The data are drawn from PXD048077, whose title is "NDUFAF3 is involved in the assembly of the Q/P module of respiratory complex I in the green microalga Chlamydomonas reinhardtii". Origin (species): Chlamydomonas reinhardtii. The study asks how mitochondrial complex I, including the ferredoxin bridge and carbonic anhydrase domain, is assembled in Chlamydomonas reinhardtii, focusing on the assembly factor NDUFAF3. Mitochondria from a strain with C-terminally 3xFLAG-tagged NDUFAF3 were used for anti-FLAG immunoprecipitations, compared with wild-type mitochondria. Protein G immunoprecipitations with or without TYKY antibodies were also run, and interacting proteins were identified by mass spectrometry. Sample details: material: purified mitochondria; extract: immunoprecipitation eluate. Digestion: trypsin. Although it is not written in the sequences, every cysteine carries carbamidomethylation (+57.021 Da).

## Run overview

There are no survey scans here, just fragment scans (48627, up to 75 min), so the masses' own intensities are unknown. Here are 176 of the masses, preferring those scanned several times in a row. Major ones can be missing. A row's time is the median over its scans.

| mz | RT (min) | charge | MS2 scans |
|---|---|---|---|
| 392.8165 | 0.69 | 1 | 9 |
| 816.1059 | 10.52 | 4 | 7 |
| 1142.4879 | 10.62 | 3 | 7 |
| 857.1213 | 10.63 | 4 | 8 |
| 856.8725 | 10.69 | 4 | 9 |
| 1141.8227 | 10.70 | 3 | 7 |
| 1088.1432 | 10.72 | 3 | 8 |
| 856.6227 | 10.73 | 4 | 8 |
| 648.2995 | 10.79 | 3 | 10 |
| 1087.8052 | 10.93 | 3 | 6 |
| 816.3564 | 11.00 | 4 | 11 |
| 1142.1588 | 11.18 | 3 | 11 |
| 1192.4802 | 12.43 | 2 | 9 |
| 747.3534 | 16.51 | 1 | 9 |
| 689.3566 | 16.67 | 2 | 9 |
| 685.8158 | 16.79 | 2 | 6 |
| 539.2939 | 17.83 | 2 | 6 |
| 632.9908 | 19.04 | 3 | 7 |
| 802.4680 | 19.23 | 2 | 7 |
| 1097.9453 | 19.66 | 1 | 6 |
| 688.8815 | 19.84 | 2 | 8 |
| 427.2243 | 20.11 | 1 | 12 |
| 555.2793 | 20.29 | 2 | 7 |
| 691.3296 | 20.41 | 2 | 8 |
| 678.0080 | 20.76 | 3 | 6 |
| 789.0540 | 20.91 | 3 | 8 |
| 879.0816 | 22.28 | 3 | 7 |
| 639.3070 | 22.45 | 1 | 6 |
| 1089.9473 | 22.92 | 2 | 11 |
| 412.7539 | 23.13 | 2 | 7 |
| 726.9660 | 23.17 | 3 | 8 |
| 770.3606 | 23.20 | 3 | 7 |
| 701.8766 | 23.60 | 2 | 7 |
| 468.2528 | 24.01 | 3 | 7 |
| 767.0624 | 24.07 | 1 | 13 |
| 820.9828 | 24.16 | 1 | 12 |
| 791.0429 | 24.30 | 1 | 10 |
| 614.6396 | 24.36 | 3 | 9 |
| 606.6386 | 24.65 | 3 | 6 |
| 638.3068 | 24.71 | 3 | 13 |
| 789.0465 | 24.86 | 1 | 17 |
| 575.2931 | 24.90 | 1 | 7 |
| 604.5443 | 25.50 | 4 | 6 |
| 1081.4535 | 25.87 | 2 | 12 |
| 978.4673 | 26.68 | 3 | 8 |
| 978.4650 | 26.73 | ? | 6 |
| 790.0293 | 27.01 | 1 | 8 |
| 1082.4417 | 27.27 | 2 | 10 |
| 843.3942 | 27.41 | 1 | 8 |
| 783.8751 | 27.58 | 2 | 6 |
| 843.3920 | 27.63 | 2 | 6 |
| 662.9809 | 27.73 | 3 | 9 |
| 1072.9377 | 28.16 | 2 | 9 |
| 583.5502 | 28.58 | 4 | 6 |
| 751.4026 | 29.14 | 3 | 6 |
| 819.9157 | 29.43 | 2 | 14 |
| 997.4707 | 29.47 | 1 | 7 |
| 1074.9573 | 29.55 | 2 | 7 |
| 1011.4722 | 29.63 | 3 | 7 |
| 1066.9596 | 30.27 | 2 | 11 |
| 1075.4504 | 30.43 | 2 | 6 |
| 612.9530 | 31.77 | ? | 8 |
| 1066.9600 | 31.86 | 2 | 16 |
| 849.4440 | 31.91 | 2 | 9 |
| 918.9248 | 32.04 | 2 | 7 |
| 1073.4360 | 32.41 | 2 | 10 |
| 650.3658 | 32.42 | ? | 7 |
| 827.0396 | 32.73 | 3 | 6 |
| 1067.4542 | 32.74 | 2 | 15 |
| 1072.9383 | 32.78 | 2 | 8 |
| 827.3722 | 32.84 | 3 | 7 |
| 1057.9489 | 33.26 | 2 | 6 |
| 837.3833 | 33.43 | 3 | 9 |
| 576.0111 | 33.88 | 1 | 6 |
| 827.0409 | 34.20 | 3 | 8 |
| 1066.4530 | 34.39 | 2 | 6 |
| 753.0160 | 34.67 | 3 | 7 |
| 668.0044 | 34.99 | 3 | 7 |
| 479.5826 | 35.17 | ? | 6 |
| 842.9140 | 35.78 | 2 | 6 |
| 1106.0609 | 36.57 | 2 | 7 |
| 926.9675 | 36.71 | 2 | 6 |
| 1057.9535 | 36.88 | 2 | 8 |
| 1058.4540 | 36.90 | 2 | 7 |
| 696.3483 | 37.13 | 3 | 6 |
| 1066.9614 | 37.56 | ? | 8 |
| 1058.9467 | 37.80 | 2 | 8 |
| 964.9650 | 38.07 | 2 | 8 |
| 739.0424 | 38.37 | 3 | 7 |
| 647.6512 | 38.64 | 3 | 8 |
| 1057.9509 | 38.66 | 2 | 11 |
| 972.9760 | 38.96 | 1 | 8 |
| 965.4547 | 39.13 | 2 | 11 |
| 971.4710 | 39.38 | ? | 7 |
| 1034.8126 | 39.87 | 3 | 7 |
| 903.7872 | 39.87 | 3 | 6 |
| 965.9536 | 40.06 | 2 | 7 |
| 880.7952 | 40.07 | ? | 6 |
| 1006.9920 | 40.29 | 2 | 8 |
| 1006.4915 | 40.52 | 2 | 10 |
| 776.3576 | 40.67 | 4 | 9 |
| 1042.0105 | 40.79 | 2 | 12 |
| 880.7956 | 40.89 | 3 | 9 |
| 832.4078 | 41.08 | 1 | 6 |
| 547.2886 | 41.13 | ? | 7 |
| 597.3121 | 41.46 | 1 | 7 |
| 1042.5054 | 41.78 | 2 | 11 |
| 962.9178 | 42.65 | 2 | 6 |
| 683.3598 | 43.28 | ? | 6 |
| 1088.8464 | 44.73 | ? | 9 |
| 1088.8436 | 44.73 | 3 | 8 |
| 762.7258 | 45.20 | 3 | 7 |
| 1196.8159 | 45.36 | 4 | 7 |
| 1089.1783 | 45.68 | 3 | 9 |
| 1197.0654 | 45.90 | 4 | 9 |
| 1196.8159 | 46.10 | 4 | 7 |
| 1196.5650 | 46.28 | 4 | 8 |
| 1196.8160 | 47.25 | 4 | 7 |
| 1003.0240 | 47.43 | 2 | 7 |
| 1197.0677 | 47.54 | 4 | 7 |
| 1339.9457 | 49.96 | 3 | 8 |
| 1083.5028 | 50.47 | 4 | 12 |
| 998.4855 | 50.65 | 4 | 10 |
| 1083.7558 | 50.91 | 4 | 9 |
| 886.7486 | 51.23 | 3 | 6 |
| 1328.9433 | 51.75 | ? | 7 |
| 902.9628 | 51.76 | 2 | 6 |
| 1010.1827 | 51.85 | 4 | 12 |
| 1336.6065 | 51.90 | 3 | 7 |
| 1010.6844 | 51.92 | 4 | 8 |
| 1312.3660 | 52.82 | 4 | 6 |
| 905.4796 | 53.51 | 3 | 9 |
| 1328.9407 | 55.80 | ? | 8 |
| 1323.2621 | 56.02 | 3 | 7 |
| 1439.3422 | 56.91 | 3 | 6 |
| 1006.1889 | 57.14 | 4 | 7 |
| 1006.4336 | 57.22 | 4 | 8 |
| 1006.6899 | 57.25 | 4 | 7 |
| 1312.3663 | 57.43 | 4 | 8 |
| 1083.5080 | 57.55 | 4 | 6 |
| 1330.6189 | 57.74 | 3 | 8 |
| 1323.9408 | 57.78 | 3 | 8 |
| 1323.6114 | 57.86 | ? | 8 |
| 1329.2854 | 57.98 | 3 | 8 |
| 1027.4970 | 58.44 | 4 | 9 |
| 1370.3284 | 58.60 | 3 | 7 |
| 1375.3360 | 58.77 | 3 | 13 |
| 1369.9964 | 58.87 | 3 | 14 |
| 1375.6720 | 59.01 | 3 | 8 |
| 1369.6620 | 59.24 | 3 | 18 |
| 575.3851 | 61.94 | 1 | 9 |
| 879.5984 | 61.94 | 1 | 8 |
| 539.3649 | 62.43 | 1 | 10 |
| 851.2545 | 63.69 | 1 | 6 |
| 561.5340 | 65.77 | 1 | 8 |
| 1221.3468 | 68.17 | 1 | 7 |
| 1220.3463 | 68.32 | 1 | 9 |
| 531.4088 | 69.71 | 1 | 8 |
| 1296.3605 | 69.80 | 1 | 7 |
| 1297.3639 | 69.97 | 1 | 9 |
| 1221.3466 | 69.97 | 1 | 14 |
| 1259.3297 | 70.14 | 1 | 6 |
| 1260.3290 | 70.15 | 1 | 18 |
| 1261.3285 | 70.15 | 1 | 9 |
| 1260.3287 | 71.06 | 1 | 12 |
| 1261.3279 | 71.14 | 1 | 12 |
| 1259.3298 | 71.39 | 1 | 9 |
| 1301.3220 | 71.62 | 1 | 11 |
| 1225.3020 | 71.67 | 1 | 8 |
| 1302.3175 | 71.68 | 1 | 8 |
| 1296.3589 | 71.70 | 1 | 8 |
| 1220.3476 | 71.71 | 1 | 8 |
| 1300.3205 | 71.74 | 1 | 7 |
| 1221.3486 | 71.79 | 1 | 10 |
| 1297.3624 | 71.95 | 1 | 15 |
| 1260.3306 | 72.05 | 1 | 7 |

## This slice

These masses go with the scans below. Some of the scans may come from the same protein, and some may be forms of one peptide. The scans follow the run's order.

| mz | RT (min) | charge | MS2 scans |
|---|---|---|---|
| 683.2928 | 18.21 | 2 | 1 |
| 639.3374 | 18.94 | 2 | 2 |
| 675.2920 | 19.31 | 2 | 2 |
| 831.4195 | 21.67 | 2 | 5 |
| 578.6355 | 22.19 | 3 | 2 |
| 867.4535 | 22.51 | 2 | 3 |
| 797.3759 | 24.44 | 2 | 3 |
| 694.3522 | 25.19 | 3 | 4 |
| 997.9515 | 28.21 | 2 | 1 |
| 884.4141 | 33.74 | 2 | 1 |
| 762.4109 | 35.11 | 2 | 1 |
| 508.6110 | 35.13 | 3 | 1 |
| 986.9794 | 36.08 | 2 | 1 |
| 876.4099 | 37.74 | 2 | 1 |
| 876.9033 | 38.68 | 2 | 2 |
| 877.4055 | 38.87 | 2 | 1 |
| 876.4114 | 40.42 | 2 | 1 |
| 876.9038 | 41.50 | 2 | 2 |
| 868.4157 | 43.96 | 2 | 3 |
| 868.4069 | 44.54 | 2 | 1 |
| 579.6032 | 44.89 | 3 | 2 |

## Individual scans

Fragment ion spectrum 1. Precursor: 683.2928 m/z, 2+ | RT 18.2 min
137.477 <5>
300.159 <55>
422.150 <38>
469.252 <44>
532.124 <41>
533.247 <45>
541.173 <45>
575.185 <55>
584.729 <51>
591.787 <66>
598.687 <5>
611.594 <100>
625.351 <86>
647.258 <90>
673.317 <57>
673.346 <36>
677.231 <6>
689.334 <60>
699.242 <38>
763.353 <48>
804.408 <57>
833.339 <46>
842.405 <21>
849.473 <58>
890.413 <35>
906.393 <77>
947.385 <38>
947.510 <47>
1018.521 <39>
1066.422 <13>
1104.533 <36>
Ions assigned: 533.247 (y5), 689.334 (y7), 906.393 (y9), 1066.422 (y10), 300.159 (b3), 677.231 (b6), 833.339 (b8), 947.385 (b10), 469.252 (y5-CH4SO)
Best hit: ALDCGCGVGGPM[+15.9949]R (high)
Source protein: Methyltransferase (CHLRE_12g500500v5, A0A2K3D3B1)

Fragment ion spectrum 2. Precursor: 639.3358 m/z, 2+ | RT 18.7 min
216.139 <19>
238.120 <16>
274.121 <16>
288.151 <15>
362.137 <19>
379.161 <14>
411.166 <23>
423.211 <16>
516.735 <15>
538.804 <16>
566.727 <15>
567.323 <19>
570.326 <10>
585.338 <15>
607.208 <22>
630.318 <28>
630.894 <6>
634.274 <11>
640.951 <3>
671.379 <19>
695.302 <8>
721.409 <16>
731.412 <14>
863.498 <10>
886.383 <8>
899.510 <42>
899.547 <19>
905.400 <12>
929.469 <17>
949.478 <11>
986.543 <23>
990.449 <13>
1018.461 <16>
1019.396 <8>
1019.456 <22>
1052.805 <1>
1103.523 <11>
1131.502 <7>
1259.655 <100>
Ions assigned: 731.412 (y6), 899.510 (y8), 986.543 (y9), 379.161 (b3), 634.274 (b6), 1018.461 (b9), 274.121 (b2-H2O), 362.137 (b3-NH3), 630.318 (precursor-H2O++)
Best hit: QYSPASMRPIK (very high)
Source protein: Uncharacterized protein (CHLRE_07g338050v5, A8JCE9)

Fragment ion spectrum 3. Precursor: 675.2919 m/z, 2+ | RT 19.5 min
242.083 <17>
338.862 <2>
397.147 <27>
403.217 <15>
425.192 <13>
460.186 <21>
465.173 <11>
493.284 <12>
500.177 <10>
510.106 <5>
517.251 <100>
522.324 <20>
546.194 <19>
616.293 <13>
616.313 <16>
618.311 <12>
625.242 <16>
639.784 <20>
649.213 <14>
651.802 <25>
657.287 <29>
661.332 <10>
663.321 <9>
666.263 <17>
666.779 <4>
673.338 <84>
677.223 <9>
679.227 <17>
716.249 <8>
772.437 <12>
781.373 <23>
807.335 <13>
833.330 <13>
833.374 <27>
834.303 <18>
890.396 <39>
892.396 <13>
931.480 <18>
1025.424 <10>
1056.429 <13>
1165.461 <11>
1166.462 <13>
Against scan 1, the neutral mass is about 16.00 Da lighter. The peaks in common include that scan's b8. Shifted by that mass: that scan's y5 to 517.251, y7 to 673.338, y9 to 890.396.
Ions assigned: 403.217 (y3), 517.251 (y5), 616.313 (y6), 673.338 (y7), 833.374 (y8), 890.396 (y9), 1165.461 (y11), 639.784 (y12++), 460.186 (b4), 833.330 (b8), 716.249 (b7-H2O), 666.779 (precursor-NH3++), 1166.462 (y11 iso1)
Best hit: ALDCGCGVGGPMR (very high)
Source protein: Methyltransferase (CHLRE_12g500500v5, A0A2K3D3B1)

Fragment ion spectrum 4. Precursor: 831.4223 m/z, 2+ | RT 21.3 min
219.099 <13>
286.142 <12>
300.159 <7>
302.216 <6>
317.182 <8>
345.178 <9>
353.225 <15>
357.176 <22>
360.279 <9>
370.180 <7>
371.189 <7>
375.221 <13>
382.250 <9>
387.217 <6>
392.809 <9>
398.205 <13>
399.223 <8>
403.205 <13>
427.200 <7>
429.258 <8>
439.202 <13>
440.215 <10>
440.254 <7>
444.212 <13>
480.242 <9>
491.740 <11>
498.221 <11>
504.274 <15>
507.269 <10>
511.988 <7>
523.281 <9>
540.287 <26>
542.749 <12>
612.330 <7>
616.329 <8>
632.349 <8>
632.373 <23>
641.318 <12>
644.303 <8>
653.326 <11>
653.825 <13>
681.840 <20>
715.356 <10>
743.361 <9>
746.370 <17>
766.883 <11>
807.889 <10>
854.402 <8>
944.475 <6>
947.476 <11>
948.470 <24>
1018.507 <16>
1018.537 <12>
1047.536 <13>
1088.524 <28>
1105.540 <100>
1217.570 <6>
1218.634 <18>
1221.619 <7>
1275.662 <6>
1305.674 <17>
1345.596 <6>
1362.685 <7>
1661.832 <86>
Ions assigned: 375.221 (y3), 504.274 (y4), 632.373 (y5), 947.476 (y8), 1018.507 (y9), 1105.540 (y10), 1218.634 (y11), 1305.674 (y12), 653.326 (y12++), 1362.685 (y13), 681.840 (y13++), 746.370 (y14++), 300.159 (b3), 357.176 (b4), 444.212 (b5), 715.356 (b8), 644.303 (b13++), 1088.524 (y10-NH3), 1661.832 (precursor), 345.178 (internal GSLS), 653.825 (y12++ iso1)
Best hit: GLEGSLSADEAKEVEK (very high)
Source protein: Uncharacterized protein (CHLRE_07g338050v5, A8JCE9)

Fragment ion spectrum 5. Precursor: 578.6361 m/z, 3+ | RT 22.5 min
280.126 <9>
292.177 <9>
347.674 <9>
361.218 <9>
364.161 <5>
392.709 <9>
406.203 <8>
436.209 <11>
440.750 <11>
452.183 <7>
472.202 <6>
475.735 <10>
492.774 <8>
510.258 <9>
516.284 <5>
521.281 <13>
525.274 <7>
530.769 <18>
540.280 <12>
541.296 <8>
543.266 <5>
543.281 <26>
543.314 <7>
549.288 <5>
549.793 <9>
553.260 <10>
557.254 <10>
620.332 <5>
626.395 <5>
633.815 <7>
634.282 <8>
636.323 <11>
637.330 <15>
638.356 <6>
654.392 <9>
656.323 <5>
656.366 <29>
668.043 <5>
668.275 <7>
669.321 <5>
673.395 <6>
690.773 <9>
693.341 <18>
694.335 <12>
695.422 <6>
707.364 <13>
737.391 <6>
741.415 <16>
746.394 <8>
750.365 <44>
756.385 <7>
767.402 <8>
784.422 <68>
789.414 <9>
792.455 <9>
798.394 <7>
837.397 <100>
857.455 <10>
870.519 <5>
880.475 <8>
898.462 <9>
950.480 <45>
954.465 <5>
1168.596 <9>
Ions assigned: 436.209 (y4), 549.288 (y5), 636.323 (y6), 693.341 (y7), 750.365 (y8), 837.397 (y9), 950.480 (y10), 475.735 (y10++), 543.281 (b5), 656.366 (b6), 784.422 (b7), 392.709 (b7++), 492.774 (b9++), 521.281 (b10++), 549.793 (b11++), 707.364 (b14++), 530.769 (y11-H2O++), 525.274 (b5-H2O), 638.356 (b6-H2O), 767.402 (b7-NH3), 880.475 (b8-NH3), 440.750 (b8-NH3++), 1168.596 (b12-NH3), 541.296 (internal PTTLQ)
Best hit: DKPTTLQLSGGSIDSSK (very high)
Source protein: Methyltransferase (CHLRE_12g500500v5, A0A2K3D3B1)

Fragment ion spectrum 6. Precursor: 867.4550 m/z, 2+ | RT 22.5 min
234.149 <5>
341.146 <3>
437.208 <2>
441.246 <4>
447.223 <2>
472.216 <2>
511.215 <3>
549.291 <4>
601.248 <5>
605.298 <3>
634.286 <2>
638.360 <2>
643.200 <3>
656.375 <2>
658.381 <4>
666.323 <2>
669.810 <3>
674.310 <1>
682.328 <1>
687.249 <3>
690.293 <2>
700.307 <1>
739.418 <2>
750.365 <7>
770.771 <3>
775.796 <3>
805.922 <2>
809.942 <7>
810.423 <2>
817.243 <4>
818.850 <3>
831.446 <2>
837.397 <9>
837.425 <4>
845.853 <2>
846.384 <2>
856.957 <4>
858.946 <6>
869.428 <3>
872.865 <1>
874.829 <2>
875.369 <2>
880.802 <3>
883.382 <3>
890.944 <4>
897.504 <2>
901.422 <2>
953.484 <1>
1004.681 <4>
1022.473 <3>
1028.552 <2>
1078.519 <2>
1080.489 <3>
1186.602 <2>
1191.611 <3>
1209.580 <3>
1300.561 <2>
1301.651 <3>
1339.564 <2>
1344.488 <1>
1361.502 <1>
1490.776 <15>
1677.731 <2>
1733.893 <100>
Same neutral mass as scan 5, in a different charge state and at about the same time. Recurring here: that scan's y5, y8 and y9.
Ions assigned: 234.149 (y2), 549.291 (y5), 750.365 (y8), 837.397 (y9), 1191.611 (y12), 1490.776 (y15), 809.942 (y16++), 897.504 (b8), 638.360 (b6-H2O), 858.946 (precursor-NH3++), 1733.893 (precursor)
Best hit: DKPTTLQLSGGSIDSSK (very high)
Source protein: Methyltransferase (CHLRE_12g500500v5, A0A2K3D3B1)

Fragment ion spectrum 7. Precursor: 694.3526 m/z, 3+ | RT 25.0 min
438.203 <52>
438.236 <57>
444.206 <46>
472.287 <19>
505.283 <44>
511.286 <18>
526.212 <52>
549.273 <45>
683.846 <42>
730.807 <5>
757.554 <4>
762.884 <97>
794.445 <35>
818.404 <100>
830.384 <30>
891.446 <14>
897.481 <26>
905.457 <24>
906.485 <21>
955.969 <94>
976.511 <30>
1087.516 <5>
Compared with scan 4, the neutral mass is about 419.21 Da heavier. Shared peaks include scan 4's b5. Moved by the same mass, divided by the ion's charge: that scan's y3 to 794.445 (y6 here), y13++ to 891.446 (y16++ here), y14++ to 955.969 (y17++ here).
Ions assigned: 438.236 (y3), 794.445 (y6), 683.846 (y11++), 762.884 (y13++), 891.446 (y16++), 955.969 (y17++), 444.206 (b5), 830.384 (b9), 905.457 (y7-H2O)
Best hit: GLEGSLSADEAKEVEKYQK (high)
Source protein: Uncharacterized protein (CHLRE_07g338050v5, A8JCE9)

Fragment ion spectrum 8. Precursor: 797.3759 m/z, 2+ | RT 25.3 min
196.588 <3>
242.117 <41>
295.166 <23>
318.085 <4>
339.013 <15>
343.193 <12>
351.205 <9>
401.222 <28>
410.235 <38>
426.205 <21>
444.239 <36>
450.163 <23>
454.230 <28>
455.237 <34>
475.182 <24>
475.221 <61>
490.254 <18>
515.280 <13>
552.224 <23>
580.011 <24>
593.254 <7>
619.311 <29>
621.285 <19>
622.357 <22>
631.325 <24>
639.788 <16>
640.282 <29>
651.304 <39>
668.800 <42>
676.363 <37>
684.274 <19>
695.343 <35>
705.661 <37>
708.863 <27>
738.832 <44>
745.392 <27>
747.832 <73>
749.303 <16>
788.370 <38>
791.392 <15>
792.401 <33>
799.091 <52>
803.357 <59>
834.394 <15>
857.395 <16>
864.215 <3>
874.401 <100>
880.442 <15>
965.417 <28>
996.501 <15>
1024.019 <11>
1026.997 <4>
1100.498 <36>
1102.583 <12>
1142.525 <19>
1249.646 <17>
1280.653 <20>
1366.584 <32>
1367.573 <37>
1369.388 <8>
Ions assigned: 454.230 (y4), 640.282 (y6), 803.357 (y7), 874.401 (y8), 1366.584 (y12), 747.832 (y13++), 343.193 (b3), 619.311 (b5), 791.392 (b7), 552.224 (y5-NH3), 738.832 (y13-H2O++), 788.370 (precursor-H2O++)
Best hit: VKDEFTAYADSYGK (very high)
Source protein: Methyltransferase (CHLRE_12g500500v5, A0A2K3D3B1)

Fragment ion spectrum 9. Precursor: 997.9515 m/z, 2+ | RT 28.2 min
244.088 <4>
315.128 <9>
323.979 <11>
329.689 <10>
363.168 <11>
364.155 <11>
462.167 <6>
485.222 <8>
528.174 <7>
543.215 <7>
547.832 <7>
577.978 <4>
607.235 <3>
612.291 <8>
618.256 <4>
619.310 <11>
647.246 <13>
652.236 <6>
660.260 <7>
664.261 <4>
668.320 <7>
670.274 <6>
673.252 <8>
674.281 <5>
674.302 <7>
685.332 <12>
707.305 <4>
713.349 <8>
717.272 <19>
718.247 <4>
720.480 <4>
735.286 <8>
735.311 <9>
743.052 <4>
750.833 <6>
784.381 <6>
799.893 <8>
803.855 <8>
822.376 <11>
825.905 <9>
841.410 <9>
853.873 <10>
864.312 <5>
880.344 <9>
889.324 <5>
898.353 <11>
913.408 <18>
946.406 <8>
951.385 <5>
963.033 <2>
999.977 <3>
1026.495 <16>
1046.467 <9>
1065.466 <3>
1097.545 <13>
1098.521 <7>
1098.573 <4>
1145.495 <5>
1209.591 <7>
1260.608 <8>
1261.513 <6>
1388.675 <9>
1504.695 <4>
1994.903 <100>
Ions assigned: 612.291 (y5), 713.349 (y6), 784.381 (y7), 913.408 (y8), 1026.495 (y9), 1097.545 (y10), 1260.608 (y11), 1388.675 (y13), 244.088 (b2), 607.235 (b5), 664.261 (b6), 735.286 (b7), 898.353 (b8), 717.272 (b7-H2O), 880.344 (b8-H2O), 951.385 (b9-H2O), 1065.466 (b10-NH3), 363.168 (internal NTF), 462.167 (internal EATC)
Best hit: ENTFDGAYAIEATCHAPK (very high)
Source protein: Methyltransferase (CHLRE_12g500500v5, A0A2K3D3B1)

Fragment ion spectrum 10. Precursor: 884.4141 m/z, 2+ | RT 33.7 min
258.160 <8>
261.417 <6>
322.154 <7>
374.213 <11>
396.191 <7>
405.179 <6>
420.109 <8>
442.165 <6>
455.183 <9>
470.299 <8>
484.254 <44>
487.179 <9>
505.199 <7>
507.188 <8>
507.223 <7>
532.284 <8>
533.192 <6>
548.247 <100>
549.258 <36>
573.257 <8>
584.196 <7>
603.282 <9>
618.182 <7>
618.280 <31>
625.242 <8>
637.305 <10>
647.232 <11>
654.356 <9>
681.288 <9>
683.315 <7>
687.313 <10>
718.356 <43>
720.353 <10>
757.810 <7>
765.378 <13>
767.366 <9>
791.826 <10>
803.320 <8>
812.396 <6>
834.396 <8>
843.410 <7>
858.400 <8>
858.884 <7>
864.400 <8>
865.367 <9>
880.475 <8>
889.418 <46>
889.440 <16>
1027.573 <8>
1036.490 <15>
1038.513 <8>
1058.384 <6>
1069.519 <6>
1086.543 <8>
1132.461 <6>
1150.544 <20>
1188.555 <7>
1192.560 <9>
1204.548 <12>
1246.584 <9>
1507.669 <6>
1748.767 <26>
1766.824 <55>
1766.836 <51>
Ions assigned: 322.154 (y2), 548.247 (y4), 718.356 (y6), 889.418 (y8), 1036.490 (y9), 1150.544 (y10), 1507.669 (y13), 505.199 (b4), 618.280 (b5), 484.254 (y4-CH4SO), 654.356 (y6-CH4SO), 1246.584 (y11-NH3), 487.179 (b4-H2O)
Best hit: IM[+15.9949]DEINFGNGLPEM[+15.9949]R (very high)
Source protein: Methyltransferase (CHLRE_12g500500v5, A0A2K3D3B1)

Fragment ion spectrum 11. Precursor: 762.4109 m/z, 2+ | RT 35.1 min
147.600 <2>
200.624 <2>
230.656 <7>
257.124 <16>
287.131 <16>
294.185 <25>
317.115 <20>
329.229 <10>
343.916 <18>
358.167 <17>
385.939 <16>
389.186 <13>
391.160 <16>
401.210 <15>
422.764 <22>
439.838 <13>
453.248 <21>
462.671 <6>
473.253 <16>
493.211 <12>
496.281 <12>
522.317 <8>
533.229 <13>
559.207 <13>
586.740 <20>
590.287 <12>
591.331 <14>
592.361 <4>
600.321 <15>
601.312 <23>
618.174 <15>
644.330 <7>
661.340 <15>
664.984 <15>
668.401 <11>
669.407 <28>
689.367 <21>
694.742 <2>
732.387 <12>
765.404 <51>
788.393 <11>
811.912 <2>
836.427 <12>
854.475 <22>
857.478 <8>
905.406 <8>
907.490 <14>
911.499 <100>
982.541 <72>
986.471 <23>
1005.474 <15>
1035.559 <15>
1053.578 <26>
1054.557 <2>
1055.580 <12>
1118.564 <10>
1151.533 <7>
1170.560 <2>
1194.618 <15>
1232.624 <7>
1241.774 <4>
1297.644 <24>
Ions assigned: 294.185 (y2), 668.401 (y5), 854.475 (y7), 911.499 (y8), 982.541 (y9), 1053.578 (y10), 1297.644 (y12), 689.367 (b13++), 1035.559 (y10-H2O), 257.124 (internal AAGG), 391.160 (internal GGEF)
Best hit: LLEDAAGGEFKVFK (very high)
Source protein: Uncharacterized protein (CHLRE_07g338050v5, A8JCE9)

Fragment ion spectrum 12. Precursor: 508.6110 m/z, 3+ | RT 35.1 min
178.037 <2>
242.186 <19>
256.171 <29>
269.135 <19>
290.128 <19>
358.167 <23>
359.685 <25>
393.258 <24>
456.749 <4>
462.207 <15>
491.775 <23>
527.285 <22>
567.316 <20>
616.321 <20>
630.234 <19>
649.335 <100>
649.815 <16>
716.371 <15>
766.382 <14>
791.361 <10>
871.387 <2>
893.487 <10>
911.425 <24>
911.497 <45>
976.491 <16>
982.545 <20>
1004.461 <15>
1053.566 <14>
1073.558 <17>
The same neutral mass as scan 11, at another charge and at about the same time. Shared peaks include scan 11's y8, y9 and y10.
Ions assigned: 911.497 (y8), 982.545 (y9), 491.775 (y9++), 1053.566 (y10), 527.285 (y10++), 649.335 (y12++), 893.487 (y8-H2O)
Best hit: LLEDAAGGEFKVFK (high)
Source protein: Uncharacterized protein (CHLRE_07g338050v5, A8JCE9)

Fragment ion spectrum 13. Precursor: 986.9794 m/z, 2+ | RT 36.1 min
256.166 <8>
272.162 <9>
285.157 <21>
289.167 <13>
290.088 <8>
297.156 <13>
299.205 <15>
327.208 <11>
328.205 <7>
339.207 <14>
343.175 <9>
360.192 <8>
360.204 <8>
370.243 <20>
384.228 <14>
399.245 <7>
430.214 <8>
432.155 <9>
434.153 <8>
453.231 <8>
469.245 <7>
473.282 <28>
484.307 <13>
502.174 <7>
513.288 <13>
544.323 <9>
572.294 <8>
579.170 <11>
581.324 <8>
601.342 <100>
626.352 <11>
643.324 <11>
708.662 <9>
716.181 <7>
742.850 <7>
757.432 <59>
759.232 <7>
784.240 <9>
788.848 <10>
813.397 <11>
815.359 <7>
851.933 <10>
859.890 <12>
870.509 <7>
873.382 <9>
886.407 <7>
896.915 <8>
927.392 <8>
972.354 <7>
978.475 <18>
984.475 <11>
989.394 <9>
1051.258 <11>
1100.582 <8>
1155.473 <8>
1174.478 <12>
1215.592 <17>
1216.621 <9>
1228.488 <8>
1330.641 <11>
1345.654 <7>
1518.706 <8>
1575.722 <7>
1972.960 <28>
Ions assigned: 289.167 (y2), 360.204 (y3), 473.282 (y4), 544.323 (y5), 601.342 (y6), 757.432 (y8), 870.509 (y9), 1100.582 (y11), 1215.592 (y12), 1330.641 (y13), 1518.706 (y15), 1575.722 (y16), 256.166 (b3), 327.208 (b4), 643.324 (b8), 873.382 (b10), 343.175 (y3-NH3), 815.359 (y17-NH3++), 886.407 (y19-NH3++), 978.475 (precursor-NH3++), 1972.960 (precursor), 285.157 (internal GVGA)
Best hit: AIAAAGGMDDDDLGVGALANR (very high)
Source protein: Protein kinase domain-containing protein (CHLRE_17g700133v5, A0A2K3CNV4)

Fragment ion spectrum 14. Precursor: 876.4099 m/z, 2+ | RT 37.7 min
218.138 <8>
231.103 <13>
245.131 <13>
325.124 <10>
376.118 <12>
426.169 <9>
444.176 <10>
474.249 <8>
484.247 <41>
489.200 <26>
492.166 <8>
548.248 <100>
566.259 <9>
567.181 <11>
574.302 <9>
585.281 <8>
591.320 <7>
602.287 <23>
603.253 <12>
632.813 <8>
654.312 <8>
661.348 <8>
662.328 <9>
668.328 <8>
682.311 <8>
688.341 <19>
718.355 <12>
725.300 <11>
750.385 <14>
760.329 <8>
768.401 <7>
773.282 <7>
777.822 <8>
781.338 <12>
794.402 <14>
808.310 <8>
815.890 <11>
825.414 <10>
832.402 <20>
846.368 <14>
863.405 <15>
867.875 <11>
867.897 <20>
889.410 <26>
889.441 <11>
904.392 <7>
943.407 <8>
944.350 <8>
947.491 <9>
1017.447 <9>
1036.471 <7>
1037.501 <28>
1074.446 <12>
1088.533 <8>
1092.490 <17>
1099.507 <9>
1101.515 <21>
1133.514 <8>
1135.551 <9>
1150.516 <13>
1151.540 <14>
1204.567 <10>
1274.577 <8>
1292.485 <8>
Relative to scan 10, the neutral mass is about 16.01 Da lighter. The peaks in common include that scan's y4, y6, y8 and y9. Moved by the same mass: scan 10's b4 to 489.200.
Ions assigned: 548.248 (y4), 718.355 (y6), 832.402 (y7), 889.410 (y8), 1036.471 (y9), 1150.516 (y10), 245.131 (b2), 489.200 (b4), 602.287 (b5), 863.405 (b7), 1204.567 (b11), 484.247 (y4-CH4SO), 768.401 (y7-CH4SO), 825.414 (y8-CH4SO), 1133.514 (y10-NH3), 846.368 (b7-NH3), 1017.447 (b9-NH3), 1074.446 (b10-NH3), 867.897 (precursor-NH3++), 376.118 (internal MDE)
Best hit: IMDEINFGNGLPEM[+15.9949]R (very high)
Source protein: Methyltransferase (CHLRE_12g500500v5, A0A2K3D3B1)

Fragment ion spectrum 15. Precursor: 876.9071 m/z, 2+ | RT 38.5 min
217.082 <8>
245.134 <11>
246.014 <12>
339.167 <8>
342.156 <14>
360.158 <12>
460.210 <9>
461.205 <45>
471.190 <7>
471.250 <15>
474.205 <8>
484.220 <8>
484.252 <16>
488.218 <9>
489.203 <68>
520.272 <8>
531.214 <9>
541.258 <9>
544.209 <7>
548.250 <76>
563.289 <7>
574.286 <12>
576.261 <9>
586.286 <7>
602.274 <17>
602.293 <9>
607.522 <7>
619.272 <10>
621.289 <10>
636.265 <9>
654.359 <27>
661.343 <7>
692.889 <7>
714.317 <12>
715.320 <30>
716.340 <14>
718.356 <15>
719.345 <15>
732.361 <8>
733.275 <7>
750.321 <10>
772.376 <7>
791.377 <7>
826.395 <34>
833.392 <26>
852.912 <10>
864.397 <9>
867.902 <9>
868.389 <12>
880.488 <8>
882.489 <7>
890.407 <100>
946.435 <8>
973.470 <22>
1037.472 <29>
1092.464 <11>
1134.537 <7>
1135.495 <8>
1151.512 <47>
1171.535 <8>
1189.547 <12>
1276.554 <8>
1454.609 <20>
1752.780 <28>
Compared with scan 14, the neutral mass is about 0.99 Da heavier. Shared peaks include scan 14's b2, b4, b5, y4 and y6. Shifted by that mass: scan 14's y7 to 833.392, y8 to 890.407, y9 to 1037.472, y10 to 1151.512.
Ions assigned: 548.250 (y4), 661.343 (y5), 718.356 (y6), 833.392 (y7), 890.407 (y8), 1037.472 (y9), 1151.512 (y10), 576.261 (y10++), 245.134 (b2), 360.158 (b3), 489.203 (b4), 602.293 (b5), 716.340 (b6), 1092.464 (b10), 484.252 (y4-CH4SO), 531.214 (y4-NH3), 654.359 (y6-CH4SO), 973.470 (y9-CH4SO), 471.190 (b4-H2O), 461.205 (a4), 867.902 (precursor-H2O++), 868.389 (precursor-NH3++)
Best hit: IMDEINFGN[+0.9840]GLPEM[+15.9949]R (high)
Source protein: Methyltransferase (CHLRE_12g500500v5, A0A2K3D3B1)

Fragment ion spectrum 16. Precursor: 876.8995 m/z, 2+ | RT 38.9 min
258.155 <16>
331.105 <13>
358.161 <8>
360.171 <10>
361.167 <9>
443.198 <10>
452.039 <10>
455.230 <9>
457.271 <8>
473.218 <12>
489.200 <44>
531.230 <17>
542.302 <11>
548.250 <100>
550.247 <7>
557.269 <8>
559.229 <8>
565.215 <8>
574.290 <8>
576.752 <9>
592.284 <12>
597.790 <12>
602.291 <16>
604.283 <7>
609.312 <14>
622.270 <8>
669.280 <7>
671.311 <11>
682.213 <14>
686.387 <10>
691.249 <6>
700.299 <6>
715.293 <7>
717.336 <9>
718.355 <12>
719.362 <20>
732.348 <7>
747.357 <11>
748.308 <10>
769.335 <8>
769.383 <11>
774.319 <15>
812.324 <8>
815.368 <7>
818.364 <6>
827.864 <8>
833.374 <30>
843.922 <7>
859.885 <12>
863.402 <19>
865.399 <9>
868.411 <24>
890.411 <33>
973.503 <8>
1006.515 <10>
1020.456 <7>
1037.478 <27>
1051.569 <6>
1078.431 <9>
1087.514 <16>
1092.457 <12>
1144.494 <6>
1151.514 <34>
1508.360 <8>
Same precursor as scan 15 and at about the same time. Shared peaks include scan 15's b5, b10, y4, y6, y7, y8, y9 and y10.
Ions assigned: 548.250 (y4), 718.355 (y6), 833.374 (y7), 890.411 (y8), 1037.478 (y9), 1151.514 (y10), 489.200 (b4), 602.291 (b5), 863.402 (b7), 1092.457 (b10), 258.155 (y2-CH4SO), 531.230 (y4-NH3), 769.383 (y7-CH4SO), 815.368 (y7-H2O), 1020.456 (y9-NH3), 1087.514 (y10-CH4SO), 574.290 (a5), 358.161 (internal DEI)
Best hit: IMDEINFGN[+0.9840]GLPEM[+15.9949]R (high)
Source protein: Methyltransferase (CHLRE_12g500500v5, A0A2K3D3B1)

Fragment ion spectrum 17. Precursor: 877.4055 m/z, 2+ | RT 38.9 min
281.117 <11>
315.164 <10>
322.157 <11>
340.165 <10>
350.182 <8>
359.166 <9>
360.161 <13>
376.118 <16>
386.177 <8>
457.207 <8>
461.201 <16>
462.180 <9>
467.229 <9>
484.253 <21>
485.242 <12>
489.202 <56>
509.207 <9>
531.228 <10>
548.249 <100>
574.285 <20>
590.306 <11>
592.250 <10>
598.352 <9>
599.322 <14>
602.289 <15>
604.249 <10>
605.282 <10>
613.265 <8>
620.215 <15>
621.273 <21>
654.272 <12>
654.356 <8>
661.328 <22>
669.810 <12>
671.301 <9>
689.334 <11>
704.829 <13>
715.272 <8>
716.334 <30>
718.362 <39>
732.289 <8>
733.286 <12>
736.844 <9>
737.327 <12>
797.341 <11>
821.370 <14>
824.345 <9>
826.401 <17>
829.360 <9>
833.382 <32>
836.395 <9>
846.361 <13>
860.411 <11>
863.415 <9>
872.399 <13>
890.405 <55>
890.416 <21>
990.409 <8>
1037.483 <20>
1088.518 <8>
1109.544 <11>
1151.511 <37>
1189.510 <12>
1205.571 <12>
Ions assigned: 322.157 (y2), 548.249 (y4), 661.328 (y5), 718.362 (y6), 833.382 (y7), 890.405 (y8), 1037.483 (y9), 1151.511 (y10), 360.161 (b3), 489.202 (b4), 602.289 (b5), 716.334 (b6), 863.415 (b7), 1205.571 (b11), 484.253 (y4-CH4SO), 531.228 (y4-NH3), 654.356 (y6-CH4SO), 872.399 (y8-H2O), 846.361 (b7-NH3), 376.118 (internal MDE)
Best hit: IMDEINFGN[+0.9840]GLPEM[+15.9949]R picked at isotope +1 (high)
Source protein: Methyltransferase (CHLRE_12g500500v5, A0A2K3D3B1)

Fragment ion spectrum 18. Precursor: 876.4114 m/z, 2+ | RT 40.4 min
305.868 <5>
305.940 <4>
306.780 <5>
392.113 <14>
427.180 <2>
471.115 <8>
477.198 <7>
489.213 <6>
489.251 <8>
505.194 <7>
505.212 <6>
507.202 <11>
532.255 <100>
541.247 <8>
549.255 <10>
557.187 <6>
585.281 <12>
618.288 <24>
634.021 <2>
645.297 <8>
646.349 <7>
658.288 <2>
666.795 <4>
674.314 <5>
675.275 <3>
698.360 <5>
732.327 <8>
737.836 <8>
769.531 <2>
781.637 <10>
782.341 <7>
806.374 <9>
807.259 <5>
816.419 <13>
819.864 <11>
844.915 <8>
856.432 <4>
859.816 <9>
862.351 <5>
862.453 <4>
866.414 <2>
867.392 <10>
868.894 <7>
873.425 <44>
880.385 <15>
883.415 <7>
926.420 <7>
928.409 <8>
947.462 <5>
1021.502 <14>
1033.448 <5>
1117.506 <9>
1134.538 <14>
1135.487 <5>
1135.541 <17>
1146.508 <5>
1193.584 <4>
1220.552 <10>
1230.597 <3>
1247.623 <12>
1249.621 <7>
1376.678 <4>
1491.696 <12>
Compared with scan 10, this peptide measures about 16.01 Da lighter. Shared peaks include that scan's b4 and b5. Moved by the same mass: scan 10's y4 to 532.255, y8 to 873.425, y10 to 1134.538, y13 to 1491.696.
Ions assigned: 532.255 (y4), 816.419 (y7), 873.425 (y8), 1134.538 (y10), 1247.623 (y11), 1376.678 (y12), 1491.696 (y13), 819.864 (y14++), 505.194 (b4), 618.288 (b5), 732.327 (b6), 1220.552 (b11), 1117.506 (y10-NH3), 1230.597 (y11-NH3), 737.836 (y13-NH3++), 862.351 (b7-NH3), 1033.448 (b9-NH3), 867.392 (precursor-H2O++), 392.113 (internal M[+15.9949]DE), 1135.541 (y10 iso1)
Best hit: IM[+15.9949]DEINFGNGLPEMR (very high)
Source protein: Methyltransferase (CHLRE_12g500500v5, A0A2K3D3B1)

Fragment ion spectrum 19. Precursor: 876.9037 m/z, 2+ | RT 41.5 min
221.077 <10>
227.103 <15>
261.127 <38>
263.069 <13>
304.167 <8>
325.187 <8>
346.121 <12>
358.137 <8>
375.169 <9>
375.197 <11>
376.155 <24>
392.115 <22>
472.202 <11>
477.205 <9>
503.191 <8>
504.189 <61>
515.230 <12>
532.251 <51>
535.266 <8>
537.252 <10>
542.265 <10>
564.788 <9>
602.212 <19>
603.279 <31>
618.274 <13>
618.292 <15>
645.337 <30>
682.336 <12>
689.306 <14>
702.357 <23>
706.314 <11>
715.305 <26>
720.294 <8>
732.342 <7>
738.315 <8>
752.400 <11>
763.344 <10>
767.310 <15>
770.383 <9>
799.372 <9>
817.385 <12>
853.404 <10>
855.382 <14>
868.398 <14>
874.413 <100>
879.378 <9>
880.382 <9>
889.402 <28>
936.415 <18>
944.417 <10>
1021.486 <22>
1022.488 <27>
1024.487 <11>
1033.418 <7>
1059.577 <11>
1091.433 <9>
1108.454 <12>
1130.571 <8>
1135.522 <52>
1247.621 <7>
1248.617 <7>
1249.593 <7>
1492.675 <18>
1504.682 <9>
Relative to scan 18, this peptide measures about 0.98 Da heavier. Shared peaks include scan 18's b5 and y4. Moved by the same mass: scan 18's y7 to 817.385, y8 to 874.413, y10 to 1135.522, y11 to 1248.617, y13 to 1492.675.
Ions assigned: 532.251 (y4), 645.337 (y5), 702.357 (y6), 817.385 (y7), 874.413 (y8), 1021.486 (y9), 1135.522 (y10), 1248.617 (y11), 1492.675 (y13), 261.127 (b2), 376.155 (b3), 618.274 (b5), 879.378 (b7), 936.415 (b8), 1108.454 (b10), 515.230 (y4-NH3), 799.372 (y7-H2O), 738.315 (y13-NH3++), 358.137 (b3-H2O), 715.305 (b6-NH3), 1033.418 (b9-H2O), 1091.433 (b10-NH3), 868.398 (precursor-NH3++), 227.103 (internal PE), 263.069 (internal M[+15.9949]D), 392.115 (internal M[+15.9949]DE), 472.202 (internal DEIN), 880.382 (b7 iso1), 1022.488 (y9 iso1)
Best hit: IM[+15.9949]DEINFGN[+0.9840]GLPEMR (very high)
Source protein: Methyltransferase (CHLRE_12g500500v5, A0A2K3D3B1)

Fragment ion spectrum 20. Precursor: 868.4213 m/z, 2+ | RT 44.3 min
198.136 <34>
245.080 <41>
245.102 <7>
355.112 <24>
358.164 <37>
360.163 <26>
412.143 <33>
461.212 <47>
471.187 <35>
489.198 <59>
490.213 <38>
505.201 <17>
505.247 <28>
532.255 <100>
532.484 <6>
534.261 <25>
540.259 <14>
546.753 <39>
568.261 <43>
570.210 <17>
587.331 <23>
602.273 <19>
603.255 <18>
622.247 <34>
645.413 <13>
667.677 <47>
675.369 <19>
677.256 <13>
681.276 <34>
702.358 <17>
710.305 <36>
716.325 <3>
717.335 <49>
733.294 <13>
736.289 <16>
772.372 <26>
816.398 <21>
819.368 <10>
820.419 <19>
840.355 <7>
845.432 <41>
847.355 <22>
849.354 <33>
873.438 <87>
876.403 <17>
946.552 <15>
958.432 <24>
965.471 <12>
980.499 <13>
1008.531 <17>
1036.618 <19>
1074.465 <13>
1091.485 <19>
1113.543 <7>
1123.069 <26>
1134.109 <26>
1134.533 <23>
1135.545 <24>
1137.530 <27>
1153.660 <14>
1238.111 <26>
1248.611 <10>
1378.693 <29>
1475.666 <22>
Compared with scan 14, this peptide measures about 15.98 Da lighter. Recurring here: scan 14's b4. Shifted by that mass: that scan's y8 to 873.438, y10 to 1134.533.
Ions assigned: 532.255 (y4), 702.358 (y6), 816.398 (y7), 873.438 (y8), 1134.533 (y10), 360.163 (b3), 489.198 (b4), 716.325 (b6), 1091.485 (b10), 471.187 (b4-H2O), 1074.465 (b10-NH3), 1135.545 (y10 iso1)
Best hit: IMDEINFGNGLPEMR (high)
Source protein: Methyltransferase (CHLRE_12g500500v5, A0A2K3D3B1)

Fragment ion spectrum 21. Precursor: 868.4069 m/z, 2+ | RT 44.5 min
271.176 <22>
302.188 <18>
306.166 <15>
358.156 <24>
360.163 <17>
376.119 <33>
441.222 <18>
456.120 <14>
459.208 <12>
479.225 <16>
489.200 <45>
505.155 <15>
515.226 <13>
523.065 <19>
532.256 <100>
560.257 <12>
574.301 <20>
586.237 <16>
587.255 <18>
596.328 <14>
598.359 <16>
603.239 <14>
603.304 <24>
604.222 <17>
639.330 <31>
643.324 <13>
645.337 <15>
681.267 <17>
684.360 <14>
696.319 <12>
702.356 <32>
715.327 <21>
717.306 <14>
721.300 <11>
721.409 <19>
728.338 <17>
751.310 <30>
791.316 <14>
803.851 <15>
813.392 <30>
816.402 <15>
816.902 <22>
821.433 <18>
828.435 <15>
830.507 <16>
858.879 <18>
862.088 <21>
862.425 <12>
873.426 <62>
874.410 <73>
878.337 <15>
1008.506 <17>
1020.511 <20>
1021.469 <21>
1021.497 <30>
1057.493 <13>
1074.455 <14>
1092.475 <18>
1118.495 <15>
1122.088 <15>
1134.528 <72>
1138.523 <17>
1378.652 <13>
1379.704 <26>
Same precursor as scan 20 and at about the same time. Shared peaks include scan 20's b3, b4, y4, y6, y7, y8 and y10.
Ions assigned: 532.256 (y4), 645.337 (y5), 702.356 (y6), 816.402 (y7), 873.426 (y8), 1020.511 (y9), 1134.528 (y10), 360.163 (b3), 489.200 (b4), 515.226 (y4-NH3), 684.360 (y6-H2O), 1074.455 (b10-NH3), 376.119 (internal MDE)
Best hit: IMDEINFGNGLPEMR (very high)
Source protein: Methyltransferase (CHLRE_12g500500v5, A0A2K3D3B1)

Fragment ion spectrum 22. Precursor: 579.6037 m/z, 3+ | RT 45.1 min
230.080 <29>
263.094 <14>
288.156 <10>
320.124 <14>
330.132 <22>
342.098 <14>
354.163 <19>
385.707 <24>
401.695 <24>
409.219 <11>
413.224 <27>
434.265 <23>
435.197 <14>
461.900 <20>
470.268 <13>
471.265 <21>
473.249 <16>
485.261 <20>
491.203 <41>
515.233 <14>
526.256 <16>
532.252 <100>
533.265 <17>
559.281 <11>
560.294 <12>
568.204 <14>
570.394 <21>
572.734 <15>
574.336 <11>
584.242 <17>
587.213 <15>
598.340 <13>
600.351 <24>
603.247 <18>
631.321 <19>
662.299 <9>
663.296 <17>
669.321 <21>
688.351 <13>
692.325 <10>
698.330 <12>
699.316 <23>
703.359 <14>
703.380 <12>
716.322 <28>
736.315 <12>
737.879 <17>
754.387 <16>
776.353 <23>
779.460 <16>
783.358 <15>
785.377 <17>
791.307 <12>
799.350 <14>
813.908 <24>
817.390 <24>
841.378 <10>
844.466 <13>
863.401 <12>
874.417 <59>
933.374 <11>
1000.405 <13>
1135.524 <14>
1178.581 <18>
Against scan 20, the neutral mass is about 0.96 Da heavier. Recurring here: that scan's b6 and y4. Moved by the same mass: that scan's y8 to 874.417.
Ions assigned: 435.197 (y3), 532.252 (y4), 817.390 (y7), 874.417 (y8), 1135.524 (y10), 716.322 (b6), 863.401 (b7), 515.233 (y4-NH3), 698.330 (b6-H2O), 230.080 (internal GN[+0.9840]G), 320.124 (internal FGN[+0.9840])
Best hit: IMDEINFGN[+0.9840]GLPEMR (low)
Source protein: Methyltransferase (CHLRE_12g500500v5, A0A2K3D3B1), if the peptide is right

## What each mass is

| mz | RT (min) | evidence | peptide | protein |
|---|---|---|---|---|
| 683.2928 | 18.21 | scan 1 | ALDCGCGVGGPM[+15.9949]R | Methyltransferase (A0A2K3D3B1) |
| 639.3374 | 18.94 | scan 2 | QYSPASMRPIK | Uncharacterized protein (A8JCE9) |
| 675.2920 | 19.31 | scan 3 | ALDCGCGVGGPMR | Methyltransferase (A0A2K3D3B1) |
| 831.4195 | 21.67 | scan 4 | GLEGSLSADEAKEVEK | Uncharacterized protein (A8JCE9) |
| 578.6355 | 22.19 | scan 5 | DKPTTLQLSGGSIDSSK | Methyltransferase (A0A2K3D3B1) |
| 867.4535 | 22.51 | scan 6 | DKPTTLQLSGGSIDSSK | Methyltransferase (A0A2K3D3B1) |
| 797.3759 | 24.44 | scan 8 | VKDEFTAYADSYGK | Methyltransferase (A0A2K3D3B1) |
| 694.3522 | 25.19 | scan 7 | GLEGSLSADEAKEVEKYQK | Uncharacterized protein (A8JCE9) |
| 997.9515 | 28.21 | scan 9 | ENTFDGAYAIEATCHAPK | Methyltransferase (A0A2K3D3B1) |
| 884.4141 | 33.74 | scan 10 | IM[+15.9949]DEINFGNGLPEM[+15.9949]R | Methyltransferase (A0A2K3D3B1) |
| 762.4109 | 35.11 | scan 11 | LLEDAAGGEFKVFK | Uncharacterized protein (A8JCE9) |
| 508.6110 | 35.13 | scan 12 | LLEDAAGGEFKVFK | Uncharacterized protein (A8JCE9) |
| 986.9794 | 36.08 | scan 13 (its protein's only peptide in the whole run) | AIAAAGGMDDDDLGVGALANR | Protein kinase domain-containing protein (A0A2K3CNV4) (rests on one peptide) |
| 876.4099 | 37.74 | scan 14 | IMDEINFGNGLPEM[+15.9949]R | Methyltransferase (A0A2K3D3B1) |
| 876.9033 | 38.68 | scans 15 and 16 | IMDEINFGN[+0.9840]GLPEM[+15.9949]R | Methyltransferase (A0A2K3D3B1) |
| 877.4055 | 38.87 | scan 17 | IMDEINFGN[+0.9840]GLPEM[+15.9949]R picked at isotope +1 | Methyltransferase (A0A2K3D3B1) |
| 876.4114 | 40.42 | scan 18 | IM[+15.9949]DEINFGNGLPEMR | Methyltransferase (A0A2K3D3B1) |
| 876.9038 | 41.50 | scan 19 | IM[+15.9949]DEINFGN[+0.9840]GLPEMR | Methyltransferase (A0A2K3D3B1) |
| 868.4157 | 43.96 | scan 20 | IMDEINFGNGLPEMR | Methyltransferase (A0A2K3D3B1) |
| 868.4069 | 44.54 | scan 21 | IMDEINFGNGLPEMR | Methyltransferase (A0A2K3D3B1) |
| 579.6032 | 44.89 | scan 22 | IMDEINFGN[+0.9840]GLPEMR (uncertain) | Methyltransferase (A0A2K3D3B1), if the peptide is right |

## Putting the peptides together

- Scans 1, 3, 5, 6, 8, 9, 10, 14, 15, 16, 17, 18, 19, 20 and 21: 5 peptides of Methyltransferase (CHLRE_12g500500v5, A0A2K3D3B1). These scans cover residues 53-83, 152-164, 214-231 and 270-284 of its 405 residues. Scan 22 may belong here too.
- Scans 2, 4, 7, 11 and 12: 4 peptides of Uncharacterized protein (CHLRE_07g338050v5, A8JCE9). These scans cover residues 290-322 and 356-366 of its 366 residues.